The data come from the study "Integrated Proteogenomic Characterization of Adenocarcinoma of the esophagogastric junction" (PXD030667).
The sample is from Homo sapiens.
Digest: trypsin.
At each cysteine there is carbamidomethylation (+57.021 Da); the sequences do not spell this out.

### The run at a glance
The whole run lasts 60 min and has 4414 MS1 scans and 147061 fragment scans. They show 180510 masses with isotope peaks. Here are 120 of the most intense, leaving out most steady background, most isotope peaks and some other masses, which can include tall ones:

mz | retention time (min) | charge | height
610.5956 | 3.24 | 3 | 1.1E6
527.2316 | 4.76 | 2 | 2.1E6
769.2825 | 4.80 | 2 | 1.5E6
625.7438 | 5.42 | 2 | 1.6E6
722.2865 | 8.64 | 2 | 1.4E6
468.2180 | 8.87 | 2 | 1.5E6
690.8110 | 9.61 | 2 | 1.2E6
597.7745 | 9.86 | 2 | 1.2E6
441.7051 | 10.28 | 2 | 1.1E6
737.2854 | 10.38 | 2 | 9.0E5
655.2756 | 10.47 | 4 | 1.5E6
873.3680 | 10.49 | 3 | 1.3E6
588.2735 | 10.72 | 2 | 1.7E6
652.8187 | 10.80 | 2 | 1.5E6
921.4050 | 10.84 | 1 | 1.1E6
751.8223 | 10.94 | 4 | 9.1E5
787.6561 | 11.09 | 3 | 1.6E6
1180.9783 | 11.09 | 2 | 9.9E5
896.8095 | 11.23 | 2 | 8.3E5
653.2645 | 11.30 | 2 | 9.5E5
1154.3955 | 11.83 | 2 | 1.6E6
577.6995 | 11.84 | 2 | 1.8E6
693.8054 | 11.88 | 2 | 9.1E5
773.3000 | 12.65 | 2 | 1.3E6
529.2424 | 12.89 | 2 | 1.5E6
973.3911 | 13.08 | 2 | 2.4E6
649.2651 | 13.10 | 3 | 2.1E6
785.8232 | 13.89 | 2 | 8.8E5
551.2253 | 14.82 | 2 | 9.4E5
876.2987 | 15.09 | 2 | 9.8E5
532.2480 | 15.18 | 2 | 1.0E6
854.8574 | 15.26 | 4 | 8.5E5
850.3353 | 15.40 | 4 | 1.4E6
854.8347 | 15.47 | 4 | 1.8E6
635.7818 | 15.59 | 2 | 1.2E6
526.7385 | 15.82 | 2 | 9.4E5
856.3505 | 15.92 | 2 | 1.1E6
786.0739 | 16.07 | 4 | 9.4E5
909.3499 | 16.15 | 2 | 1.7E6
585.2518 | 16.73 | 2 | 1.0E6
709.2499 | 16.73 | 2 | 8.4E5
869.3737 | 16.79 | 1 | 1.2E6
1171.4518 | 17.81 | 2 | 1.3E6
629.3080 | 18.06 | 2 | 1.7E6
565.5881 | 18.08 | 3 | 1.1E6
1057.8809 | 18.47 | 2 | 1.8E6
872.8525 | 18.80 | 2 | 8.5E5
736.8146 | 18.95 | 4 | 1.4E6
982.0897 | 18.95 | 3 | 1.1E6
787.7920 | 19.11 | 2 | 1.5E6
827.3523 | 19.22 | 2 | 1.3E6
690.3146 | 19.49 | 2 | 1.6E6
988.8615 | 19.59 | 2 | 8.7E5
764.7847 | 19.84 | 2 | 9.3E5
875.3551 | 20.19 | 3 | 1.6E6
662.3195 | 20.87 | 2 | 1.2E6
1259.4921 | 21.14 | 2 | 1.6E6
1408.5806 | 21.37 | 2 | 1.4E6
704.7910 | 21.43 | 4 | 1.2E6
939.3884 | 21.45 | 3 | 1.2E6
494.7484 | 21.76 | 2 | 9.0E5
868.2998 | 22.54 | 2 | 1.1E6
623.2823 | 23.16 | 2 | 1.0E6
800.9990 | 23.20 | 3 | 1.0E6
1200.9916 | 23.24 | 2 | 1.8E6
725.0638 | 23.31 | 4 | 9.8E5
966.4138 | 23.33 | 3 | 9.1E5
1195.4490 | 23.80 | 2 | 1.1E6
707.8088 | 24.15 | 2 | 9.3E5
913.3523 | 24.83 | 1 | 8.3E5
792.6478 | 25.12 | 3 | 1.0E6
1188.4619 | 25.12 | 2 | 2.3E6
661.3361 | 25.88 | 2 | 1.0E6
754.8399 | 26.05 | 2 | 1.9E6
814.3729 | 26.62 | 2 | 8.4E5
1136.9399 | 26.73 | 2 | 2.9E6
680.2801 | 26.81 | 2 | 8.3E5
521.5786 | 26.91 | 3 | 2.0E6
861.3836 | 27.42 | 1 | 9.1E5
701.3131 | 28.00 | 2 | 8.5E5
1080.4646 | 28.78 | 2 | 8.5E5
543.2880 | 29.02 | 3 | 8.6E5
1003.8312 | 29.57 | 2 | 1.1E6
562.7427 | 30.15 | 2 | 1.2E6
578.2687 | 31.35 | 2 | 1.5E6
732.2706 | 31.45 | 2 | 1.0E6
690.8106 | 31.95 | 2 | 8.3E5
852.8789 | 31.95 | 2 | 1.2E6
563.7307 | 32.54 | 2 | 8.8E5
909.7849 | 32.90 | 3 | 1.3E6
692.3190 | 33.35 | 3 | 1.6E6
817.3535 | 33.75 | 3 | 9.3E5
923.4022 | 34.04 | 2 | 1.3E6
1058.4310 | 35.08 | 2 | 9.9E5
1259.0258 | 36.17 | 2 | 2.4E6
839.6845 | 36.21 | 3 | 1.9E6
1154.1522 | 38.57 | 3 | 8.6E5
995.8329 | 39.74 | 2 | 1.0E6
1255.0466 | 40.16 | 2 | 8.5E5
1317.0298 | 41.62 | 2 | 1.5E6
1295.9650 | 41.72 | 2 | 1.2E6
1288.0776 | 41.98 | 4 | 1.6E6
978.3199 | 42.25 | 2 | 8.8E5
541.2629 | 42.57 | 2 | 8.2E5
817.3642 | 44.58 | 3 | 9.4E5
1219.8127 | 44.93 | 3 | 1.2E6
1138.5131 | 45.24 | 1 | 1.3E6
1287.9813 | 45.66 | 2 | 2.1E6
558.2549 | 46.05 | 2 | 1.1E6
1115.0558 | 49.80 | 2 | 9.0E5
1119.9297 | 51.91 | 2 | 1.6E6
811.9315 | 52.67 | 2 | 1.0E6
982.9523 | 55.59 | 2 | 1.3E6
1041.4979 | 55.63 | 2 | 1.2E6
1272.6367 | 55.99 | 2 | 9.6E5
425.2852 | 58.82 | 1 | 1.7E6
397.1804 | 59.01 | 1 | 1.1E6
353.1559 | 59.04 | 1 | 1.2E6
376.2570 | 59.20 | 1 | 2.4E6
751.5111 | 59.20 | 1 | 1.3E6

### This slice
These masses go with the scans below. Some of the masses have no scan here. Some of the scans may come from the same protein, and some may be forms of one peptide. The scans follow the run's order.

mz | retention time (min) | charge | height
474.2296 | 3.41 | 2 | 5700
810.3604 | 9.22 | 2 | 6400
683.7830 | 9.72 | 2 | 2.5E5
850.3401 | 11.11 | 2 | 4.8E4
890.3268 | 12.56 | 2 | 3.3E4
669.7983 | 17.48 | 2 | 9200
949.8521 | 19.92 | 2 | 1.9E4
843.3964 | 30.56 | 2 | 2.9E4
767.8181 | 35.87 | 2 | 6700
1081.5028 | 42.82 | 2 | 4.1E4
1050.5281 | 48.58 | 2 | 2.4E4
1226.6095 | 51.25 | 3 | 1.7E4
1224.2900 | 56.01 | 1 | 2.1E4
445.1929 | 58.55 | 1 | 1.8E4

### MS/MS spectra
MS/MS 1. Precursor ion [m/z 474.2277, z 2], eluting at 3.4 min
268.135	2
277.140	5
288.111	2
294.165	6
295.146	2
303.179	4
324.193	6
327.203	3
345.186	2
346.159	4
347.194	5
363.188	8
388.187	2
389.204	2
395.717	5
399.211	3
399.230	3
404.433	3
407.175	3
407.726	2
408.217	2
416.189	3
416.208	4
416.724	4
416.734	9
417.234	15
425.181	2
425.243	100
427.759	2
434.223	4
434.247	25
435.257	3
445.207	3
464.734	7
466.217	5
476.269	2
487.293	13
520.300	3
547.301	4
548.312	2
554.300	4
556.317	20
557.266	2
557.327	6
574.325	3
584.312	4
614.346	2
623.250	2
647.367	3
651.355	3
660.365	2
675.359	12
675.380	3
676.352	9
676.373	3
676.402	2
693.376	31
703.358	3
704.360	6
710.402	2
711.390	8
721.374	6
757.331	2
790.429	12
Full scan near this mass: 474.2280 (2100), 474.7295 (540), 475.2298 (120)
Match: RHS[+79.9663]ALQR - high
From: Kinesin-like protein KIF16B (KIF16B, Q96L93)
What each peak is:
268.135	2	unknown
277.140	5	b2-NH3
288.111	2	unknown
294.165	6	b2
295.146	2	unknown
303.179	4	y2
324.193	6	unknown
327.203	3	unknown
345.186	2	unknown
346.159	4	unknown
347.194	5	y6-H3PO4^2
363.188	8	b3-H3PO4
388.187	2	unknown
389.204	2	unknown
395.717	5	unknown
399.211	3	unknown
399.230	3	y3-NH3
404.433	3	unknown
407.175	3	unknown
407.726	2	unknown
408.217	2	unknown
416.189	3	unknown
416.208	4	unknown
416.724	4	unknown
416.734	9	unknown
417.234	15	unknown
425.181	2	unknown
425.243	100	parent-H3PO4^2
427.759	2	unknown
434.223	4	b4-H3PO4
434.247	25	unknown
435.257	3	unknown
445.207	3	unknown
464.734	7	unknown
466.217	5	unknown
476.269	2	unknown
487.293	13	y4
520.300	3	unknown
547.301	4	b5-H3PO4
548.312	2	unknown
554.300	4	unknown
556.317	20	y5-H3PO4
557.266	2	unknown
557.327	6	unknown
574.325	3	unknown
584.312	4	unknown
614.346	2	unknown
623.250	2	unknown
647.367	3	unknown
651.355	3	unknown
660.365	2	unknown
675.359	12	b6-H3PO4
675.380	3	unknown
676.352	9	unknown
676.373	3	unknown
676.402	2	unknown
693.376	31	y6-H3PO4
703.358	3	unknown
704.360	6	unknown
710.402	2	unknown
711.390	8	unknown
721.374	6	unknown
757.331	2	unknown
790.429	12	unknown

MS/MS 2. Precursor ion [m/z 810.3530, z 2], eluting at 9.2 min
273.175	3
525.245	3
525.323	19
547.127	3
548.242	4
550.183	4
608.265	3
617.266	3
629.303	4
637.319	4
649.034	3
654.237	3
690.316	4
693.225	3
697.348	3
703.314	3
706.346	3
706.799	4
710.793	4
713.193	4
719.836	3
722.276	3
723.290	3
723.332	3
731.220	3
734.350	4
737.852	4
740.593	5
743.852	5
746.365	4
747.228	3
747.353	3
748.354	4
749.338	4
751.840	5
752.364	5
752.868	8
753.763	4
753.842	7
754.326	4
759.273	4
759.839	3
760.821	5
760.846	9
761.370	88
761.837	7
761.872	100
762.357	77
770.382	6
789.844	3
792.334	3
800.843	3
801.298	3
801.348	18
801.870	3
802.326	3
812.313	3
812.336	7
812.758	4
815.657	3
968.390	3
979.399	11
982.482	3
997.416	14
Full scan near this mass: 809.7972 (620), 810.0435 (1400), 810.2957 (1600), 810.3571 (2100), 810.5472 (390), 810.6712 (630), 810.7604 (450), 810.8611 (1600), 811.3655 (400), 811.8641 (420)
Match: LSGEHSESST[+79.9663]PRPR - low; else LSGEHSES[+79.9663]STPRPR - very low; else LSGEHSESS[+79.9663]TPRPR - very low
The fragments leave the site open.
From: Pogo transposable element with ZNF domain (POGZ, Q7Z3K3), if the peptide is right
What each peak is for the first candidate:
273.175	3	unknown
525.245	3	unknown
525.323	19	y4
547.127	3	unknown
548.242	4	unknown
550.183	4	unknown
608.265	3	y10-H2O^2
617.266	3	y10^2
629.303	4	unknown
637.319	4	unknown
649.034	3	unknown
654.237	3	unknown
690.316	4	unknown
693.225	3	unknown
697.348	3	unknown
703.314	3	unknown
706.346	3	y5
706.799	4	unknown
710.793	4	unknown
713.193	4	unknown
719.836	3	unknown
722.276	3	unknown
723.290	3	unknown
723.332	3	unknown
731.220	3	unknown
734.350	4	unknown
737.852	4	unknown
740.593	5	unknown
743.852	5	unknown
746.365	4	unknown
747.228	3	unknown
747.353	3	unknown
748.354	4	unknown
749.338	4	unknown
751.840	5	unknown
752.364	5	unknown
752.868	8	unknown
753.763	4	unknown
753.842	7	unknown
754.326	4	unknown
759.273	4	unknown
759.839	3	unknown
760.821	5	unknown
760.846	9	unknown
761.370	88	parent-H3PO4^2
761.837	7	unknown
761.872	100	parent-H3PO4^2 M+1
762.357	77	unknown
770.382	6	unknown
789.844	3	unknown
792.334	3	unknown
800.843	3	unknown
801.298	3	unknown
801.348	18	parent-H2O^2
801.870	3	unknown
802.326	3	unknown
812.313	3	unknown
812.336	7	unknown
812.758	4	unknown
815.657	3	unknown
968.390	3	unknown
979.399	11	unknown
982.482	3	unknown
997.416	14	b10-H3PO4

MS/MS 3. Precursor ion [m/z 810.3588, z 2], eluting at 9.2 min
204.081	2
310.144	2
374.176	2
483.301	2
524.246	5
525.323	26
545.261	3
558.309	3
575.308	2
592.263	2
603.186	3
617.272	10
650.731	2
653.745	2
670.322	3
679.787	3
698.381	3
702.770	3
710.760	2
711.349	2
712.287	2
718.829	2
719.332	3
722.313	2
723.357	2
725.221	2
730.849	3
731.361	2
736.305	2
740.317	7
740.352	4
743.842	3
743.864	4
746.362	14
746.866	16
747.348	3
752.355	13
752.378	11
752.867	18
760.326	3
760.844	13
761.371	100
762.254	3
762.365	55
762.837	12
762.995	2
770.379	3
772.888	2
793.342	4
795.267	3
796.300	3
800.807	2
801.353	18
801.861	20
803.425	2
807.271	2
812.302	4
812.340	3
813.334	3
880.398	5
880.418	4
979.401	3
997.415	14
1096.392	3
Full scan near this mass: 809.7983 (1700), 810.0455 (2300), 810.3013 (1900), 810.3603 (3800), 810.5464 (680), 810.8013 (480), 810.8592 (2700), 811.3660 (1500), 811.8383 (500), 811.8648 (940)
Match: LSGEHSESST[+79.9663]PRPR - low; else LSGEHSES[+79.9663]STPRPR - very low; else LSGEHSESS[+79.9663]TPRPR - very low
The fragments leave the site open.
From: Pogo transposable element with ZNF domain (POGZ, Q7Z3K3)
What each peak is for the first candidate:
204.081	2	unknown
310.144	2	unknown
374.176	2	unknown
483.301	2	unknown
524.246	5	b5
525.323	26	y4
545.261	3	unknown
558.309	3	unknown
575.308	2	unknown
592.263	2	unknown
603.186	3	unknown
617.272	10	y10^2
650.731	2	unknown
653.745	2	unknown
670.322	3	unknown
679.787	3	unknown
698.381	3	unknown
702.770	3	unknown
710.760	2	unknown
711.349	2	unknown
712.287	2	unknown
718.829	2	unknown
719.332	3	unknown
722.313	2	b7-H2O
723.357	2	unknown
725.221	2	unknown
730.849	3	unknown
731.361	2	unknown
736.305	2	unknown
740.317	7	b7
740.352	4	unknown
743.842	3	unknown
743.864	4	unknown
746.362	14	unknown
746.866	16	unknown
747.348	3	unknown
752.355	13	unknown
752.378	11	unknown
752.867	18	unknown
760.326	3	unknown
760.844	13	unknown
761.371	100	parent-H3PO4^2
762.254	3	unknown
762.365	55	unknown
762.837	12	unknown
762.995	2	unknown
770.379	3	unknown
772.888	2	unknown
793.342	4	unknown
795.267	3	unknown
796.300	3	unknown
800.807	2	unknown
801.353	18	parent-H2O^2
801.861	20	parent-H2O^2 M+1
803.425	2	unknown
807.271	2	unknown
812.302	4	unknown
812.340	3	unknown
813.334	3	unknown
880.398	5	y7
880.418	4	unknown
979.401	3	unknown
997.415	14	b10-H3PO4
1096.392	3	unknown

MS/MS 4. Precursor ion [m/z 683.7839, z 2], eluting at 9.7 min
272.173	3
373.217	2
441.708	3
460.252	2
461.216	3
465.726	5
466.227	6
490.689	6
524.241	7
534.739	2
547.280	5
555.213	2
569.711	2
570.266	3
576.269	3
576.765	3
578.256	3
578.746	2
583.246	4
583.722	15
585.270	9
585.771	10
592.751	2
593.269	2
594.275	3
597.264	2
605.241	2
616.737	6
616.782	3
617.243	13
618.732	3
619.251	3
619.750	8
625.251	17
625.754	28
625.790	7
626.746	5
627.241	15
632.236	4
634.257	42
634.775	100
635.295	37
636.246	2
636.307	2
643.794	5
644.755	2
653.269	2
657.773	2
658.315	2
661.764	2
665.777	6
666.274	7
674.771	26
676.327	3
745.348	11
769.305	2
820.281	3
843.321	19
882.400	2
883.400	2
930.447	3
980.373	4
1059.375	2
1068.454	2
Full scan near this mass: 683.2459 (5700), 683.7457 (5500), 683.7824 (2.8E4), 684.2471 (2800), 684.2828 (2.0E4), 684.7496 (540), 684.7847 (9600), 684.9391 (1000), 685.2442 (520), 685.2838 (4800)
Match: LSGEHS[+79.9663]ESSTPR - high
From: Pogo transposable element with ZNF domain (POGZ, Q7Z3K3)
What each peak is:
272.173	3	y2
373.217	2	y3
441.708	3	y8-H3PO4^2
460.252	2	y4
461.216	3	unknown
465.726	5	unknown
466.227	6	unknown
490.689	6	y8^2
524.241	7	b5
534.739	2	y10-H3PO4^2
547.280	5	y5
555.213	2	y9^2
569.711	2	unknown
570.266	3	unknown
576.269	3	unknown
576.765	3	unknown
578.256	3	y11-H3PO4^2
578.746	2	unknown
583.246	4	unknown
583.722	15	y10^2
585.270	9	unknown
585.771	10	unknown
592.751	2	unknown
593.269	2	b6-H3PO4
594.275	3	unknown
597.264	2	unknown
605.241	2	unknown
616.737	6	unknown
616.782	3	unknown
617.243	13	unknown
618.732	3	y11-NH3^2
619.251	3	unknown
619.750	8	unknown
625.251	17	unknown
625.754	28	unknown
625.790	7	unknown
626.746	5	unknown
627.241	15	y11^2
632.236	4	unknown
634.257	42	unknown
634.775	100	unknown
635.295	37	unknown
636.246	2	unknown
636.307	2	unknown
643.794	5	unknown
644.755	2	unknown
653.269	2	unknown
657.773	2	unknown
658.315	2	y6-H2O
661.764	2	unknown
665.777	6	unknown
666.274	7	unknown
674.771	26	parent-H2O^2
676.327	3	y6
745.348	11	y7-H3PO4
769.305	2	unknown
820.281	3	b7
843.321	19	y7
882.400	2	y8-H3PO4
883.400	2	unknown
930.447	3	unknown
980.373	4	y8
1059.375	2	unknown
1068.454	2	y10-H3PO4

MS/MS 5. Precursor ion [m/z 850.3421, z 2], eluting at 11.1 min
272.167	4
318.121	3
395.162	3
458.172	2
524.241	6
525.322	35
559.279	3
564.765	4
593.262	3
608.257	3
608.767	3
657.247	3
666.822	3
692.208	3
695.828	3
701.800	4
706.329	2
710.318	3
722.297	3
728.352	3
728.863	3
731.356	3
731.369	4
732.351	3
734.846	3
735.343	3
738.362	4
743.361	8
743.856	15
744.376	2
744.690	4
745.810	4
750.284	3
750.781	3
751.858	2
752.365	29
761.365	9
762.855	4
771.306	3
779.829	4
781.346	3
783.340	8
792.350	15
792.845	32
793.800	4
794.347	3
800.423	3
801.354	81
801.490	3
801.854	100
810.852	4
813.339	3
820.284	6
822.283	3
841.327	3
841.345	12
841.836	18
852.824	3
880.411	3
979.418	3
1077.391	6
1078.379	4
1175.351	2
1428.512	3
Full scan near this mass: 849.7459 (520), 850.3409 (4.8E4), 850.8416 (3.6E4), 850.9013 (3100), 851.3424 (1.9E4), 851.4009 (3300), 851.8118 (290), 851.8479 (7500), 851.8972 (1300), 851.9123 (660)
Against scan 4, this peptide measures about 333.12 Da heavier. Recurring here: scan 4's b5, b7 and y2. Shifted by that mass, divided by the ion's charge: scan 4's y3 to 706.329 (y5 here), y5 to 880.411 (y7 here), y8^2 to 657.247 (y10^2 here), y10^2 to 750.284 (y12^2 here), y11^2 to 793.800 (y13^2 here).
Match: LSGEHS[+79.9663]ESST[+79.9663]PRPR - medium; else LSGEHS[+79.9663]ES[+79.9663]STPRPR - very low; else LSGEHS[+79.9663]ESS[+79.9663]TPRPR - very low
The fragments leave the site open.
From: Pogo transposable element with ZNF domain (POGZ, Q7Z3K3)
What each peak is for the first candidate:
272.167	4	y2
318.121	3	unknown
395.162	3	unknown
458.172	2	unknown
524.241	6	b5
525.322	35	y4
559.279	3	unknown
564.765	4	unknown
593.262	3	b6-H3PO4
608.257	3	y10-H3PO4^2
608.767	3	unknown
657.247	3	y10^2
666.822	3	unknown
692.208	3	unknown
695.828	3	unknown
701.800	4	unknown
706.329	2	y5
710.318	3	unknown
722.297	3	b7-H3PO4
728.352	3	unknown
728.863	3	unknown
731.356	3	unknown
731.369	4	unknown
732.351	3	unknown
734.846	3	unknown
735.343	3	unknown
738.362	4	unknown
743.361	8	unknown
743.856	15	unknown
744.376	2	unknown
744.690	4	unknown
745.810	4	unknown
750.284	3	y12^2
750.781	3	y12^2 M+1
751.858	2	unknown
752.365	29	unknown
761.365	9	unknown
762.855	4	unknown
771.306	3	unknown
779.829	4	unknown
781.346	3	unknown
783.340	8	unknown
792.350	15	unknown
792.845	32	unknown
793.800	4	y13^2
794.347	3	unknown
800.423	3	unknown
801.354	81	parent-H3PO4^2
801.490	3	unknown
801.854	100	parent-H3PO4^2 M+1
810.852	4	unknown
813.339	3	unknown
820.284	6	b7
822.283	3	unknown
841.327	3	unknown
841.345	12	parent-H2O^2
841.836	18	parent-NH3^2
852.824	3	unknown
880.411	3	y7
979.418	3	unknown
1077.391	6	b10-H3PO4
1078.379	4	unknown
1175.351	2	b10
1428.512	3	b12

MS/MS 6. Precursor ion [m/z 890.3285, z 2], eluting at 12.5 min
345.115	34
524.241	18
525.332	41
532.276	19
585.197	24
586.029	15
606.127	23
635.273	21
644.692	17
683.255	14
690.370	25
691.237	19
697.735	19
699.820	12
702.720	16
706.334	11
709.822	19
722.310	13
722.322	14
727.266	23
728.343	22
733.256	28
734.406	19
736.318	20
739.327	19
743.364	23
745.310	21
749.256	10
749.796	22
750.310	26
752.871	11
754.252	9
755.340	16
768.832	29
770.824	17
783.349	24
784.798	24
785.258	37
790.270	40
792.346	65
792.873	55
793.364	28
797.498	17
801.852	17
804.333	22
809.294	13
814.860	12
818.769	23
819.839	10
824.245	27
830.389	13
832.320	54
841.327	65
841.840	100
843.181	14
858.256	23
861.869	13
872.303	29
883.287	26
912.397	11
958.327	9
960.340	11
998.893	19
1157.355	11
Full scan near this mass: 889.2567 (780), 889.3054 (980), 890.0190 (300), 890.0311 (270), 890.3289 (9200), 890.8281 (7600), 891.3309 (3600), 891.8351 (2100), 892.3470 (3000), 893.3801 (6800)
Match: LSGEHS[+79.9663]ESS[+79.9663]T[+79.9663]PRPR - low; else LSGEHS[+79.9663]ES[+79.9663]ST[+79.9663]PRPR - very low; else LSGEHSES[+79.9663]S[+79.9663]T[+79.9663]PRPR - very low; else LSGEHS[+79.9663]ES[+79.9663]S[+79.9663]TPRPR - very low
The fragments leave the site open.
From: Pogo transposable element with ZNF domain (POGZ, Q7Z3K3)
What each peak is for the first candidate:
345.115	34	unknown
524.241	18	b5
525.332	41	unknown
532.276	19	unknown
585.197	24	unknown
586.029	15	unknown
606.127	23	unknown
635.273	21	unknown
644.692	17	unknown
683.255	14	unknown
690.370	25	unknown
691.237	19	b6
697.735	19	unknown
699.820	12	unknown
702.720	16	unknown
706.334	11	y5
709.822	19	unknown
722.310	13	b7-H3PO4
722.322	14	unknown
727.266	23	unknown
728.343	22	unknown
733.256	28	unknown
734.406	19	unknown
736.318	20	unknown
739.327	19	unknown
743.364	23	unknown
745.310	21	unknown
749.256	10	unknown
749.796	22	unknown
750.310	26	unknown
752.871	11	unknown
754.252	9	unknown
755.340	16	unknown
768.832	29	unknown
770.824	17	unknown
783.349	24	unknown
784.798	24	y13-H3PO4^2
785.258	37	unknown
790.270	40	y12^2
792.346	65	unknown
792.873	55	unknown
793.364	28	unknown
797.498	17	unknown
801.852	17	unknown
804.333	22	unknown
809.294	13	unknown
814.860	12	unknown
818.769	23	unknown
819.839	10	unknown
824.245	27	unknown
830.389	13	unknown
832.320	54	unknown
841.327	65	parent-H3PO4^2
841.840	100	unknown
843.181	14	unknown
858.256	23	unknown
861.869	13	unknown
872.303	29	unknown
883.287	26	unknown
912.397	11	unknown
958.327	9	unknown
960.340	11	unknown
998.893	19	unknown
1157.355	11	b10-H3PO4

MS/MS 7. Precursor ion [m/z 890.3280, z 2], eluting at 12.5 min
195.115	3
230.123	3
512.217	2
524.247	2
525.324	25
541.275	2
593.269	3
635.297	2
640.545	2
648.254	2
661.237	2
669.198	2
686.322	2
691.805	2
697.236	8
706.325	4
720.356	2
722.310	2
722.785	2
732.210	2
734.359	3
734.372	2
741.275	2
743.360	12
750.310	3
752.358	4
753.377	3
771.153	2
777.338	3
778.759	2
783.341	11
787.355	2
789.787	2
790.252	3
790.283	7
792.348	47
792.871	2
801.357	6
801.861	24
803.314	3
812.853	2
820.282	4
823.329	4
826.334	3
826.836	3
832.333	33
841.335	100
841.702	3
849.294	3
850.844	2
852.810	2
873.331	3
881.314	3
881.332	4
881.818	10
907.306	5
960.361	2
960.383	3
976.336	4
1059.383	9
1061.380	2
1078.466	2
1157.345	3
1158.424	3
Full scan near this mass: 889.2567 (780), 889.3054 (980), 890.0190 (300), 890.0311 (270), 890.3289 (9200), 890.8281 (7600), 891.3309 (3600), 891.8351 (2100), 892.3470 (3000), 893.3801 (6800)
Relative to scan 4, this peptide measures about 413.09 Da heavier. Recurring here: that scan's b5 and b7. Moved by the same mass, divided by the ion's charge: scan 4's y4 to 873.331 (y6 here), y5 to 960.361 (y7 here), y8^2 to 697.236 (y10^2 here), y10^2 to 790.283 (y12^2 here).
Match: LSGEHS[+79.9663]ESS[+79.9663]T[+79.9663]PRPR - medium; else LSGEHS[+79.9663]ES[+79.9663]ST[+79.9663]PRPR - very low
The fragments leave the site open.
From: Pogo transposable element with ZNF domain (POGZ, Q7Z3K3)
What each peak is for the first candidate:
195.115	3	unknown
230.123	3	unknown
512.217	2	unknown
524.247	2	b5
525.324	25	y4
541.275	2	unknown
593.269	3	b6-H3PO4
635.297	2	unknown
640.545	2	unknown
648.254	2	y10-H3PO4^2
661.237	2	unknown
669.198	2	unknown
686.322	2	unknown
691.805	2	unknown
697.236	8	y10^2
706.325	4	y5
720.356	2	unknown
722.310	2	b7-H3PO4
722.785	2	unknown
732.210	2	unknown
734.359	3	unknown
734.372	2	unknown
741.275	2	y12-H3PO4^2
743.360	12	unknown
750.310	3	unknown
752.358	4	unknown
753.377	3	unknown
771.153	2	unknown
777.338	3	unknown
778.759	2	unknown
783.341	11	unknown
787.355	2	unknown
789.787	2	unknown
790.252	3	unknown
790.283	7	y12^2
792.348	47	unknown
792.871	2	unknown
801.357	6	unknown
801.861	24	unknown
803.314	3	unknown
812.853	2	unknown
820.282	4	b7
823.329	4	unknown
826.334	3	unknown
826.836	3	unknown
832.333	33	unknown
841.335	100	parent-H3PO4^2
841.702	3	unknown
849.294	3	unknown
850.844	2	unknown
852.810	2	unknown
873.331	3	y6
881.314	3	unknown
881.332	4	parent-H2O^2
881.818	10	parent-NH3^2
907.306	5	b8
960.361	2	y7
960.383	3	unknown
976.336	4	b9-H3PO4
1059.383	9	unknown
1061.380	2	unknown
1078.466	2	unknown
1157.345	3	b10-H3PO4
1158.424	3	y9-H3PO4

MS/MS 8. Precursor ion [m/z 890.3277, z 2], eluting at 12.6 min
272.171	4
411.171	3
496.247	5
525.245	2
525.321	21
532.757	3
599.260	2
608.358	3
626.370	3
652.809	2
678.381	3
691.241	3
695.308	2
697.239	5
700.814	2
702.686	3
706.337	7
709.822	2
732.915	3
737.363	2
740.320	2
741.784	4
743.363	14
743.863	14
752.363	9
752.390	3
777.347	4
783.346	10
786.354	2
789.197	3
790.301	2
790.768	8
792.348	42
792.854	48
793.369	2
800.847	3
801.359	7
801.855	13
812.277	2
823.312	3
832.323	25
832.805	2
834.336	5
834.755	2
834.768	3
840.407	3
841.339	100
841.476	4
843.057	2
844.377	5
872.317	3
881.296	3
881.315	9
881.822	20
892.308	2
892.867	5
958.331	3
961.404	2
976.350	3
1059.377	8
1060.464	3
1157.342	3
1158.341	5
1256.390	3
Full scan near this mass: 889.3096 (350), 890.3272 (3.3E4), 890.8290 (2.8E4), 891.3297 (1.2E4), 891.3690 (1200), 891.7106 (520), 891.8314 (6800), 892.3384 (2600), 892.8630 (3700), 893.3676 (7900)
Match: LSGEHS[+79.9663]ES[+79.9663]ST[+79.9663]PRPR - very low; else LSGEHSES[+79.9663]S[+79.9663]T[+79.9663]PRPR - very low; else LSGEHS[+79.9663]ESS[+79.9663]T[+79.9663]PRPR - very low
The fragments leave the site open.
From: Pogo transposable element with ZNF domain (POGZ, Q7Z3K3), if the peptide is right
What each peak is for the first candidate:
272.171	4	y2
411.171	3	unknown
496.247	5	unknown
525.245	2	unknown
525.321	21	y4
532.757	3	unknown
599.260	2	unknown
608.358	3	y5-H3PO4
626.370	3	unknown
652.809	2	unknown
678.381	3	unknown
691.241	3	b6
695.308	2	unknown
697.239	5	y10^2
700.814	2	unknown
702.686	3	unknown
706.337	7	y5
709.822	2	unknown
732.915	3	unknown
737.363	2	unknown
740.320	2	unknown
741.784	4	unknown
743.363	14	unknown
743.863	14	unknown
752.363	9	unknown
752.390	3	unknown
777.347	4	unknown
783.346	10	unknown
786.354	2	unknown
789.197	3	unknown
790.301	2	unknown
790.768	8	unknown
792.348	42	unknown
792.854	48	unknown
793.369	2	y6
800.847	3	unknown
801.359	7	unknown
801.855	13	unknown
812.277	2	unknown
823.312	3	unknown
832.323	25	unknown
832.805	2	unknown
834.336	5	unknown
834.755	2	unknown
834.768	3	unknown
840.407	3	unknown
841.339	100	parent-H3PO4^2
841.476	4	unknown
843.057	2	unknown
844.377	5	unknown
872.317	3	unknown
881.296	3	unknown
881.315	9	parent-H2O^2
881.822	20	parent-NH3^2
892.308	2	unknown
892.867	5	unknown
958.331	3	unknown
961.404	2	unknown
976.350	3	unknown
1059.377	8	unknown
1060.464	3	unknown
1157.342	3	b10-H3PO4
1158.341	5	unknown
1256.390	3	unknown

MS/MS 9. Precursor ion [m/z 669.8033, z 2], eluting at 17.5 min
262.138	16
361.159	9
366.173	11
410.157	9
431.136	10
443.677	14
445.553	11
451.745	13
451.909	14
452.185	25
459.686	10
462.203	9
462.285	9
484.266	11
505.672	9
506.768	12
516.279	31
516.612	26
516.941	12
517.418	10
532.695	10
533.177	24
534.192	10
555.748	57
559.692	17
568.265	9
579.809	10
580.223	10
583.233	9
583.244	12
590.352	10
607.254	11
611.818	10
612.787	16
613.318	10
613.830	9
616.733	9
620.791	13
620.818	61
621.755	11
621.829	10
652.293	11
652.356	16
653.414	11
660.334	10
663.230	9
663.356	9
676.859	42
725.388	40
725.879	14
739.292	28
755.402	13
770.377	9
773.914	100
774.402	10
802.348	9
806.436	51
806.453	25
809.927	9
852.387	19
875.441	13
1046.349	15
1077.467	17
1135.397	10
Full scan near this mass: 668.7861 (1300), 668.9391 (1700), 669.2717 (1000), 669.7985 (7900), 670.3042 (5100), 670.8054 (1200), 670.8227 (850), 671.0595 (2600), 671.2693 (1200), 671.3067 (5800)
Match: VEHS[+79.9663]PGPPPVDK - fairly high
From: YY1-associated protein 1 (YY1AP1, Q9H869)
What each peak is:
262.138	16	y2
361.159	9	unknown
366.173	11	b3
410.157	9	unknown
431.136	10	unknown
443.677	14	unknown
445.553	11	unknown
451.745	13	unknown
451.909	14	unknown
452.185	25	unknown
459.686	10	unknown
462.203	9	unknown
462.285	9	unknown
484.266	11	unknown
505.672	9	unknown
506.768	12	unknown
516.279	31	unknown
516.612	26	unknown
516.941	12	unknown
517.418	10	unknown
532.695	10	unknown
533.177	24	b4
534.192	10	unknown
555.748	57	y10^2
559.692	17	unknown
568.265	9	unknown
579.809	10	unknown
580.223	10	unknown
583.233	9	unknown
583.244	12	unknown
590.352	10	unknown
607.254	11	unknown
611.818	10	unknown
612.787	16	unknown
613.318	10	unknown
613.830	9	unknown
616.733	9	unknown
620.791	13	unknown
620.818	61	parent-H3PO4^2
621.755	11	unknown
621.829	10	unknown
652.293	11	unknown
652.356	16	y6
653.414	11	unknown
660.334	10	unknown
663.230	9	unknown
663.356	9	unknown
676.859	42	unknown
725.388	40	unknown
725.879	14	unknown
739.292	28	unknown
755.402	13	unknown
770.377	9	unknown
773.914	100	unknown
774.402	10	unknown
802.348	9	unknown
806.436	51	y8
806.453	25	unknown
809.927	9	unknown
852.387	19	unknown
875.441	13	unknown
1046.349	15	unknown
1077.467	17	b10
1135.397	10	unknown

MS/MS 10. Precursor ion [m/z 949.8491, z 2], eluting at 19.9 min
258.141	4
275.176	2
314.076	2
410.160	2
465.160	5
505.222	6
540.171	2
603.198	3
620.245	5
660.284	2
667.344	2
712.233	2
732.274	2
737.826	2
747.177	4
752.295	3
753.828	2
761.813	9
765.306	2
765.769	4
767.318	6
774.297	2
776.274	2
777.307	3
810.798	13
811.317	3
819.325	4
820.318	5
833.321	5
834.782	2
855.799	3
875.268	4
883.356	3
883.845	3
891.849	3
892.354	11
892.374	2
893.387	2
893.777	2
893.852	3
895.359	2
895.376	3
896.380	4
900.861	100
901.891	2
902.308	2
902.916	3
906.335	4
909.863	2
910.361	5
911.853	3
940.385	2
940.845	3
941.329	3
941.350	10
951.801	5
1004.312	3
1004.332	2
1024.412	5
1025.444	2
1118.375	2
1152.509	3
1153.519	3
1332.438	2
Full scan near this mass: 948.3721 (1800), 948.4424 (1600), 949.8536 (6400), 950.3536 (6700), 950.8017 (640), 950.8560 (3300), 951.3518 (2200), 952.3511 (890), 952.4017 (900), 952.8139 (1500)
Match: YDGES[+79.9663]DKEQFDDDQK - high
From: Calmodulin-regulated spectrin-associated protein 2 (CAMSAP2, Q08AD1)
What each peak is:
258.141	4	y2-NH3
275.176	2	y2
314.076	2	unknown
410.160	2	unknown
465.160	5	b4
505.222	6	y4
540.171	2	int ES[+79.9663]DK
603.198	3	unknown
620.245	5	y5
660.284	2	unknown
667.344	2	unknown
712.233	2	unknown
732.274	2	unknown
737.826	2	unknown
747.177	4	b6
752.295	3	unknown
753.828	2	unknown
761.813	9	y13-H3PO4^2
765.306	2	unknown
765.769	4	unknown
767.318	6	y6
774.297	2	unknown
776.274	2	unknown
777.307	3	b7-H3PO4
810.798	13	y13^2
811.317	3	unknown
819.325	4	y14-H3PO4^2
820.318	5	unknown
833.321	5	unknown
834.782	2	unknown
855.799	3	unknown
875.268	4	b7
883.356	3	unknown
883.845	3	unknown
891.849	3	unknown
892.354	11	unknown
892.374	2	unknown
893.387	2	unknown
893.777	2	unknown
893.852	3	unknown
895.359	2	unknown
895.376	3	y7
896.380	4	unknown
900.861	100	parent-H3PO4^2
901.891	2	unknown
902.308	2	unknown
902.916	3	unknown
906.335	4	b8-H3PO4
909.863	2	unknown
910.361	5	unknown
911.853	3	unknown
940.385	2	unknown
940.845	3	parent-H2O^2
941.329	3	parent-NH3^2
941.350	10	unknown
951.801	5	unknown
1004.312	3	unknown
1004.332	2	b8
1024.412	5	y8
1025.444	2	unknown
1118.375	2	unknown
1152.509	3	y9
1153.519	3	y9 M+1
1332.438	2	unknown

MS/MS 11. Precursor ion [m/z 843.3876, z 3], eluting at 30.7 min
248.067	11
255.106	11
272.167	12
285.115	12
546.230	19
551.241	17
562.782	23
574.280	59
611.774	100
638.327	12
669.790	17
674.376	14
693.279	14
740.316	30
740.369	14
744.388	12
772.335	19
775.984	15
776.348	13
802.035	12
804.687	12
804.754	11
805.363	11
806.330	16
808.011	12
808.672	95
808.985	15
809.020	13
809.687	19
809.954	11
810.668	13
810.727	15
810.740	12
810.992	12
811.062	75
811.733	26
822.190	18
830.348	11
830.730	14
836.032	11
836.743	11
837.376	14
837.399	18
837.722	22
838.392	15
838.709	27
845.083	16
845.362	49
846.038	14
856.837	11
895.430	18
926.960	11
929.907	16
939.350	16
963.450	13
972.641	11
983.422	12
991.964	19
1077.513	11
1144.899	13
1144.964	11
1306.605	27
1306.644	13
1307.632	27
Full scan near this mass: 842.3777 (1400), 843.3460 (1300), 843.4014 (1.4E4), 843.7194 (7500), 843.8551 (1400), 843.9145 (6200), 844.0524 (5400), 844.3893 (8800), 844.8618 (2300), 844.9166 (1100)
Match: AGCSGLGHPIQLDPNQKT[+79.9663]PENSK - fairly high
From: 2'-5'-oligoadenylate synthase 3 (OAS3, Q9Y6K5)
What each peak is:
248.067	11	unknown
255.106	11	unknown
272.167	12	unknown
285.115	12	unknown
546.230	19	b6
551.241	17	unknown
562.782	23	y10-H3PO4^2
574.280	59	y5
611.774	100	y10^2
638.327	12	unknown
669.790	17	unknown
674.376	14	unknown
693.279	14	unknown
740.316	30	b8
740.369	14	unknown
744.388	12	unknown
772.335	19	unknown
775.984	15	unknown
776.348	13	unknown
802.035	12	unknown
804.687	12	unknown
804.754	11	unknown
805.363	11	unknown
806.330	16	unknown
808.011	12	unknown
808.672	95	unknown
808.985	15	unknown
809.020	13	unknown
809.687	19	unknown
809.954	11	unknown
810.668	13	unknown
810.727	15	parent-H3PO4^3
810.740	12	unknown
810.992	12	unknown
811.062	75	unknown
811.733	26	unknown
822.190	18	unknown
830.348	11	unknown
830.730	14	unknown
836.032	11	unknown
836.743	11	unknown
837.376	14	b9
837.399	18	parent-H2O^3
837.722	22	parent-NH3^3
838.392	15	unknown
838.709	27	unknown
845.083	16	unknown
845.362	49	unknown
846.038	14	unknown
856.837	11	unknown
895.430	18	unknown
926.960	11	unknown
929.907	16	unknown
939.350	16	unknown
963.450	13	y16^2
972.641	11	unknown
983.422	12	unknown
991.964	19	y17^2
1077.513	11	unknown
1144.899	13	unknown
1144.964	11	unknown
1306.605	27	b13
1306.644	13	unknown
1307.632	27	unknown

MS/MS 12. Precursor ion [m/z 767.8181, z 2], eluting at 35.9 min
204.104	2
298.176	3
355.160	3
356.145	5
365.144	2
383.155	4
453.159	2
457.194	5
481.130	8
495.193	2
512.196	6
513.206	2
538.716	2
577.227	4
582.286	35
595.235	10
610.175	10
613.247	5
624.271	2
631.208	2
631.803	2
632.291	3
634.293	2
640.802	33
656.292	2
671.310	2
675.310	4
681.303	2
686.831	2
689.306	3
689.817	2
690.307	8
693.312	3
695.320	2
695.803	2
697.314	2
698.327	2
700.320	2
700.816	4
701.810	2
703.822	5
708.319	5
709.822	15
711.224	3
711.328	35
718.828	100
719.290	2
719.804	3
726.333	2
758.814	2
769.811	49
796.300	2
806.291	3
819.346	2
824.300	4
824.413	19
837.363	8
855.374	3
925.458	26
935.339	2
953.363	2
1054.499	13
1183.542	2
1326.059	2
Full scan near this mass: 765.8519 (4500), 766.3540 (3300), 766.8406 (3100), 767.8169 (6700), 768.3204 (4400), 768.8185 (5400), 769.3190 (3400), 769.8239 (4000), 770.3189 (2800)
Match: SS[+79.9663]PEETIEPESLH - fairly high; else S[+79.9663]SPEETIEPESLH - very low
The fragments leave the site open.
From: Pogo transposable element with ZNF domain (POGZ, Q7Z3K3)
What each peak is for the first candidate:
204.104	2	unknown
298.176	3	unknown
355.160	3	unknown
356.145	5	int PEE
365.144	2	unknown
383.155	4	b4-H3PO4
453.159	2	unknown
457.194	5	int PEET
481.130	8	b4
495.193	2	unknown
512.196	6	b5-H3PO4
513.206	2	unknown
538.716	2	unknown
577.227	4	unknown
582.286	35	y5
595.235	10	unknown
610.175	10	b5
613.247	5	b6-H3PO4
624.271	2	unknown
631.208	2	unknown
631.803	2	y11-H2O^2
632.291	3	unknown
634.293	2	unknown
640.802	33	y11^2
656.292	2	unknown
671.310	2	unknown
675.310	4	y12-H3PO4^2
681.303	2	unknown
686.831	2	unknown
689.306	3	unknown
689.817	2	unknown
690.307	8	unknown
693.312	3	y6-H2O
695.320	2	unknown
695.803	2	unknown
697.314	2	unknown
698.327	2	unknown
700.320	2	unknown
700.816	4	unknown
701.810	2	unknown
703.822	5	unknown
708.319	5	unknown
709.822	15	unknown
711.224	3	b6
711.328	35	y6
718.828	100	parent-H3PO4^2
719.290	2	unknown
719.804	3	unknown
726.333	2	b7-H3PO4
758.814	2	parent-H2O^2
769.811	49	unknown
796.300	2	unknown
806.291	3	b7-H2O
819.346	2	unknown
824.300	4	b7
824.413	19	y7
837.363	8	unknown
855.374	3	b8-H3PO4
925.458	26	y8
935.339	2	b8-H2O
953.363	2	unknown
1054.499	13	y9
1183.542	2	y10
1326.059	2	unknown

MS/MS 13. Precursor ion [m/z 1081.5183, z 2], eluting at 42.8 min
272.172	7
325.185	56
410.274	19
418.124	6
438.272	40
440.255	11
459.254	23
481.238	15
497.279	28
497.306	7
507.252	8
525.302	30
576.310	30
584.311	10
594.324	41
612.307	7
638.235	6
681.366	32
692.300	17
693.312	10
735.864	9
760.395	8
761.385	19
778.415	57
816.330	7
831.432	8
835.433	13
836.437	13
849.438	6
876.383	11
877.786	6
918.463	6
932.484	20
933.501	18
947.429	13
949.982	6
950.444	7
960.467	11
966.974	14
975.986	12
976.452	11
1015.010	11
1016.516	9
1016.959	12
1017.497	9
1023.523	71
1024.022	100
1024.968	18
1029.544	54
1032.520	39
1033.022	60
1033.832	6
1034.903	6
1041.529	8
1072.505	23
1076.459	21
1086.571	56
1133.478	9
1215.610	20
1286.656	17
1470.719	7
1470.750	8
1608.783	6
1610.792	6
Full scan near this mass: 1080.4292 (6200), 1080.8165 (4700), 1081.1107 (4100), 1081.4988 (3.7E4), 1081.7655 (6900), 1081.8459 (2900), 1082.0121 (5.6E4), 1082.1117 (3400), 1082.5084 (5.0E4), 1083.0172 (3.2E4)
Match: LPNLSS[+79.9663]PSAEGPPGPPSGPAPR - fairly high
From: Target of Myb1 membrane trafficking protein (TOM1, O60784)
What each peak is:
272.172	7	y2
325.185	56	b3
410.274	19	a4
418.124	6	unknown
438.272	40	b4
440.255	11	y4
459.254	23	unknown
481.238	15	unknown
497.279	28	y5
497.306	7	a5
507.252	8	int PPSGPA
525.302	30	b5
576.310	30	unknown
584.311	10	y6
594.324	41	b6-H3PO4
612.307	7	unknown
638.235	6	unknown
681.366	32	y7
692.300	17	b6
693.312	10	unknown
735.864	9	y16^2
760.395	8	y8-H2O
761.385	19	y8-NH3
778.415	57	y8
816.330	7	unknown
831.432	8	unknown
835.433	13	y9
836.437	13	y9 M+1
849.438	6	b9-H3PO4
876.383	11	b8
877.786	6	unknown
918.463	6	unknown
932.484	20	y10
933.501	18	unknown
947.429	13	b9
949.982	6	unknown
950.444	7	unknown
960.467	11	unknown
966.974	14	unknown
975.986	12	y21-H3PO4^2
976.452	11	y20^2
1015.010	11	unknown
1016.516	9	unknown
1016.959	12	unknown
1017.497	9	unknown
1023.523	71	unknown
1024.022	100	unknown
1024.968	18	y21^2
1029.544	54	y11
1032.520	39	parent-H3PO4^2
1033.022	60	parent-H3PO4^2 M+1
1033.832	6	unknown
1034.903	6	unknown
1041.529	8	unknown
1072.505	23	parent-H2O^2
1076.459	21	b10
1086.571	56	y12
1133.478	9	b11
1215.610	20	y13
1286.656	17	y14
1470.719	7	y16
1470.750	8	unknown
1608.783	6	unknown
1610.792	6	unknown

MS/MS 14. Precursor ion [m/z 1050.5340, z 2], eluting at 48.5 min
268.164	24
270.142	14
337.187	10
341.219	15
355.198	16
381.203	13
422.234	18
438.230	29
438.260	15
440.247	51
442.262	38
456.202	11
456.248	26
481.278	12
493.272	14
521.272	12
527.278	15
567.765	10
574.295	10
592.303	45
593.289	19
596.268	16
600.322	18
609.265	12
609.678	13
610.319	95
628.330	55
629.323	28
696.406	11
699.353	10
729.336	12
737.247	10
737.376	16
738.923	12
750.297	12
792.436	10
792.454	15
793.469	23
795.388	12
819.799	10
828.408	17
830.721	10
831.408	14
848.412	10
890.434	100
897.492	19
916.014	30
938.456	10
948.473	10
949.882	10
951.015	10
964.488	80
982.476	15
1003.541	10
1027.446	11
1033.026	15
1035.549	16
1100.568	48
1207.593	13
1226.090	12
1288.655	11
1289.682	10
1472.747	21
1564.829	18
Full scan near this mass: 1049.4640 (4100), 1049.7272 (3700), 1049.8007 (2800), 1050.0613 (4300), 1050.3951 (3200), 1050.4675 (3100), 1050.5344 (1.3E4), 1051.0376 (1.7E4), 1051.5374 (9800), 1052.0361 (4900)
Match: TAPVASTPSSTPIPALS[+79.9663]PPTK - high
From: Pogo transposable element with ZNF domain (POGZ, Q7Z3K3)
What each peak is:
268.164	24	int APV
270.142	14	b3
337.187	10	unknown
341.219	15	unknown
355.198	16	int PVAS
381.203	13	unknown
422.234	18	b5-H2O
438.230	29	unknown
438.260	15	unknown
440.247	51	b5
442.262	38	y4
456.202	11	unknown
456.248	26	unknown
481.278	12	unknown
493.272	14	unknown
521.272	12	unknown
527.278	15	b6
567.765	10	unknown
574.295	10	unknown
592.303	45	y11-H2O^2
593.289	19	unknown
596.268	16	unknown
600.322	18	unknown
609.265	12	y5
609.678	13	unknown
610.319	95	b7-H2O
628.330	55	b7
629.323	28	unknown
696.406	11	unknown
699.353	10	unknown
729.336	12	unknown
737.247	10	unknown
737.376	16	unknown
738.923	12	unknown
750.297	12	unknown
792.436	10	unknown
792.454	15	y8-H3PO4
793.469	23	unknown
795.388	12	unknown
819.799	10	unknown
828.408	17	unknown
830.721	10	unknown
831.408	14	unknown
848.412	10	unknown
890.434	100	y8
897.492	19	unknown
916.014	30	unknown
938.456	10	unknown
948.473	10	unknown
949.882	10	unknown
951.015	10	y20-H3PO4^2
964.488	80	y19^2
982.476	15	b11-H2O
1003.541	10	y9
1027.446	11	unknown
1033.026	15	unknown
1035.549	16	unknown
1100.568	48	y10
1207.593	13	unknown
1226.090	12	unknown
1288.655	11	y12
1289.682	10	b14-H2O
1472.747	21	y14
1564.829	18	unknown

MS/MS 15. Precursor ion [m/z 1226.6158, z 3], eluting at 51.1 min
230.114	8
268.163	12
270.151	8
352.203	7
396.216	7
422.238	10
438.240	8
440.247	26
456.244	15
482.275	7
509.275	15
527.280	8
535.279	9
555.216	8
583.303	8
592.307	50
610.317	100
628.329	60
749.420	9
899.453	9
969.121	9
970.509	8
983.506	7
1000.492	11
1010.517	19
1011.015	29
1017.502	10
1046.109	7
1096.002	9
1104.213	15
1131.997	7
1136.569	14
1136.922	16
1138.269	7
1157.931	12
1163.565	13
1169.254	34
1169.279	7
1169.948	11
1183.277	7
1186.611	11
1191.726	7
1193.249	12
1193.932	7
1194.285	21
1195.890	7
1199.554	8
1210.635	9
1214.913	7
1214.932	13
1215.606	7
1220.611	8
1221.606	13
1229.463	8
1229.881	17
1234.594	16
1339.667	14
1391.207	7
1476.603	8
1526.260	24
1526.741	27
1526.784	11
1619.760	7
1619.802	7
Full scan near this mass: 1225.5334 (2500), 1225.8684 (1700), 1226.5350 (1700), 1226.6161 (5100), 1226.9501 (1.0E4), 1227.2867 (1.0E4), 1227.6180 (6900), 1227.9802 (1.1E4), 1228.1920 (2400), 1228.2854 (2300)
Relative to scan 14, this peptide measures about 1577.77 Da heavier. Shared peaks include scan 14's b5, b6 and b7.
Match: TAPVASTPSSTPIPALS[+79.9663]PPTKVPEPNENVGDAVQTK - low
From: Pogo transposable element with ZNF domain (POGZ, Q7Z3K3), if the peptide is right
What each peak is:
230.114	8	unknown
268.163	12	int APV
270.151	8	unknown
352.203	7	unknown
396.216	7	unknown
422.238	10	b5-H2O
438.240	8	unknown
440.247	26	b5
456.244	15	int PVAST
482.275	7	unknown
509.275	15	b6-H2O
527.280	8	b6
535.279	9	unknown
555.216	8	unknown
583.303	8	int PSSTPI
592.307	50	unknown
610.317	100	b7-H2O
628.329	60	b7
749.420	9	unknown
899.453	9	b10
969.121	9	unknown
970.509	8	unknown
983.506	7	unknown
1000.492	11	b11
1010.517	19	y19^2
1011.015	29	y19^2 M+1
1017.502	10	unknown
1046.109	7	unknown
1096.002	9	unknown
1104.213	15	unknown
1131.997	7	unknown
1136.569	14	unknown
1136.922	16	unknown
1138.269	7	unknown
1157.931	12	unknown
1163.565	13	unknown
1169.254	34	y34^3
1169.279	7	unknown
1169.948	11	unknown
1183.277	7	unknown
1186.611	11	unknown
1191.726	7	unknown
1193.249	12	unknown
1193.932	7	unknown
1194.285	21	unknown
1195.890	7	unknown
1199.554	8	unknown
1210.635	9	b13
1214.913	7	unknown
1214.932	13	unknown
1215.606	7	unknown
1220.611	8	parent-H2O^3
1221.606	13	unknown
1229.463	8	unknown
1229.881	17	unknown
1234.594	16	y23^2
1339.667	14	y25^2
1391.207	7	unknown
1476.603	8	unknown
1526.260	24	unknown
1526.741	27	unknown
1526.784	11	unknown
1619.760	7	unknown
1619.802	7	y31^2

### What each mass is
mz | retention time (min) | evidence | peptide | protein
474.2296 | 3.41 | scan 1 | RHS[+79.9663]ALQR | KIF16B
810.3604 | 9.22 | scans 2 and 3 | LSGEHSESST[+79.9663]PRPR (site uncertain) | POGZ
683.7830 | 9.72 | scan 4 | LSGEHS[+79.9663]ESSTPR | POGZ
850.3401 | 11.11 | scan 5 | LSGEHS[+79.9663]ESST[+79.9663]PRPR (site uncertain) | POGZ
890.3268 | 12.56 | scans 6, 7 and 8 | LSGEHS[+79.9663]ESS[+79.9663]T[+79.9663]PRPR (site uncertain) | POGZ
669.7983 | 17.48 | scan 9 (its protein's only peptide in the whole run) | VEHS[+79.9663]PGPPPVDK | YY1AP1 (rests on one peptide)
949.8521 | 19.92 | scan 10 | YDGES[+79.9663]DKEQFDDDQK | CAMSAP2
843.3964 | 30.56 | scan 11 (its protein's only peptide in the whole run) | AGCSGLGHPIQLDPNQKT[+79.9663]PENSK | OAS3 (rests on one peptide)
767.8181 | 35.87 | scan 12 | SS[+79.9663]PEETIEPESLH (site uncertain) | POGZ
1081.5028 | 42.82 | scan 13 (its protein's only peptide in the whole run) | LPNLSS[+79.9663]PSAEGPPGPPSGPAPR | TOM1 (rests on one peptide)
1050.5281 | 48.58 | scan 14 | TAPVASTPSSTPIPALS[+79.9663]PPTK | POGZ
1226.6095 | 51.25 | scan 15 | TAPVASTPSSTPIPALS[+79.9663]PPTKVPEPNENVGDAVQTK (uncertain) | POGZ, if the peptide is right
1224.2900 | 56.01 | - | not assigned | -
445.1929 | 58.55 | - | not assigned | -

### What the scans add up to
- Scans 3, 4, 5, 6, 7, 12 and 14: 4 peptides of Pogo transposable element with ZNF domain (POGZ, Q7Z3K3). These scans cover residues 429-449 and 1359-1385 of its 1410 residues. Scans 2, 8 and 15 may belong here too.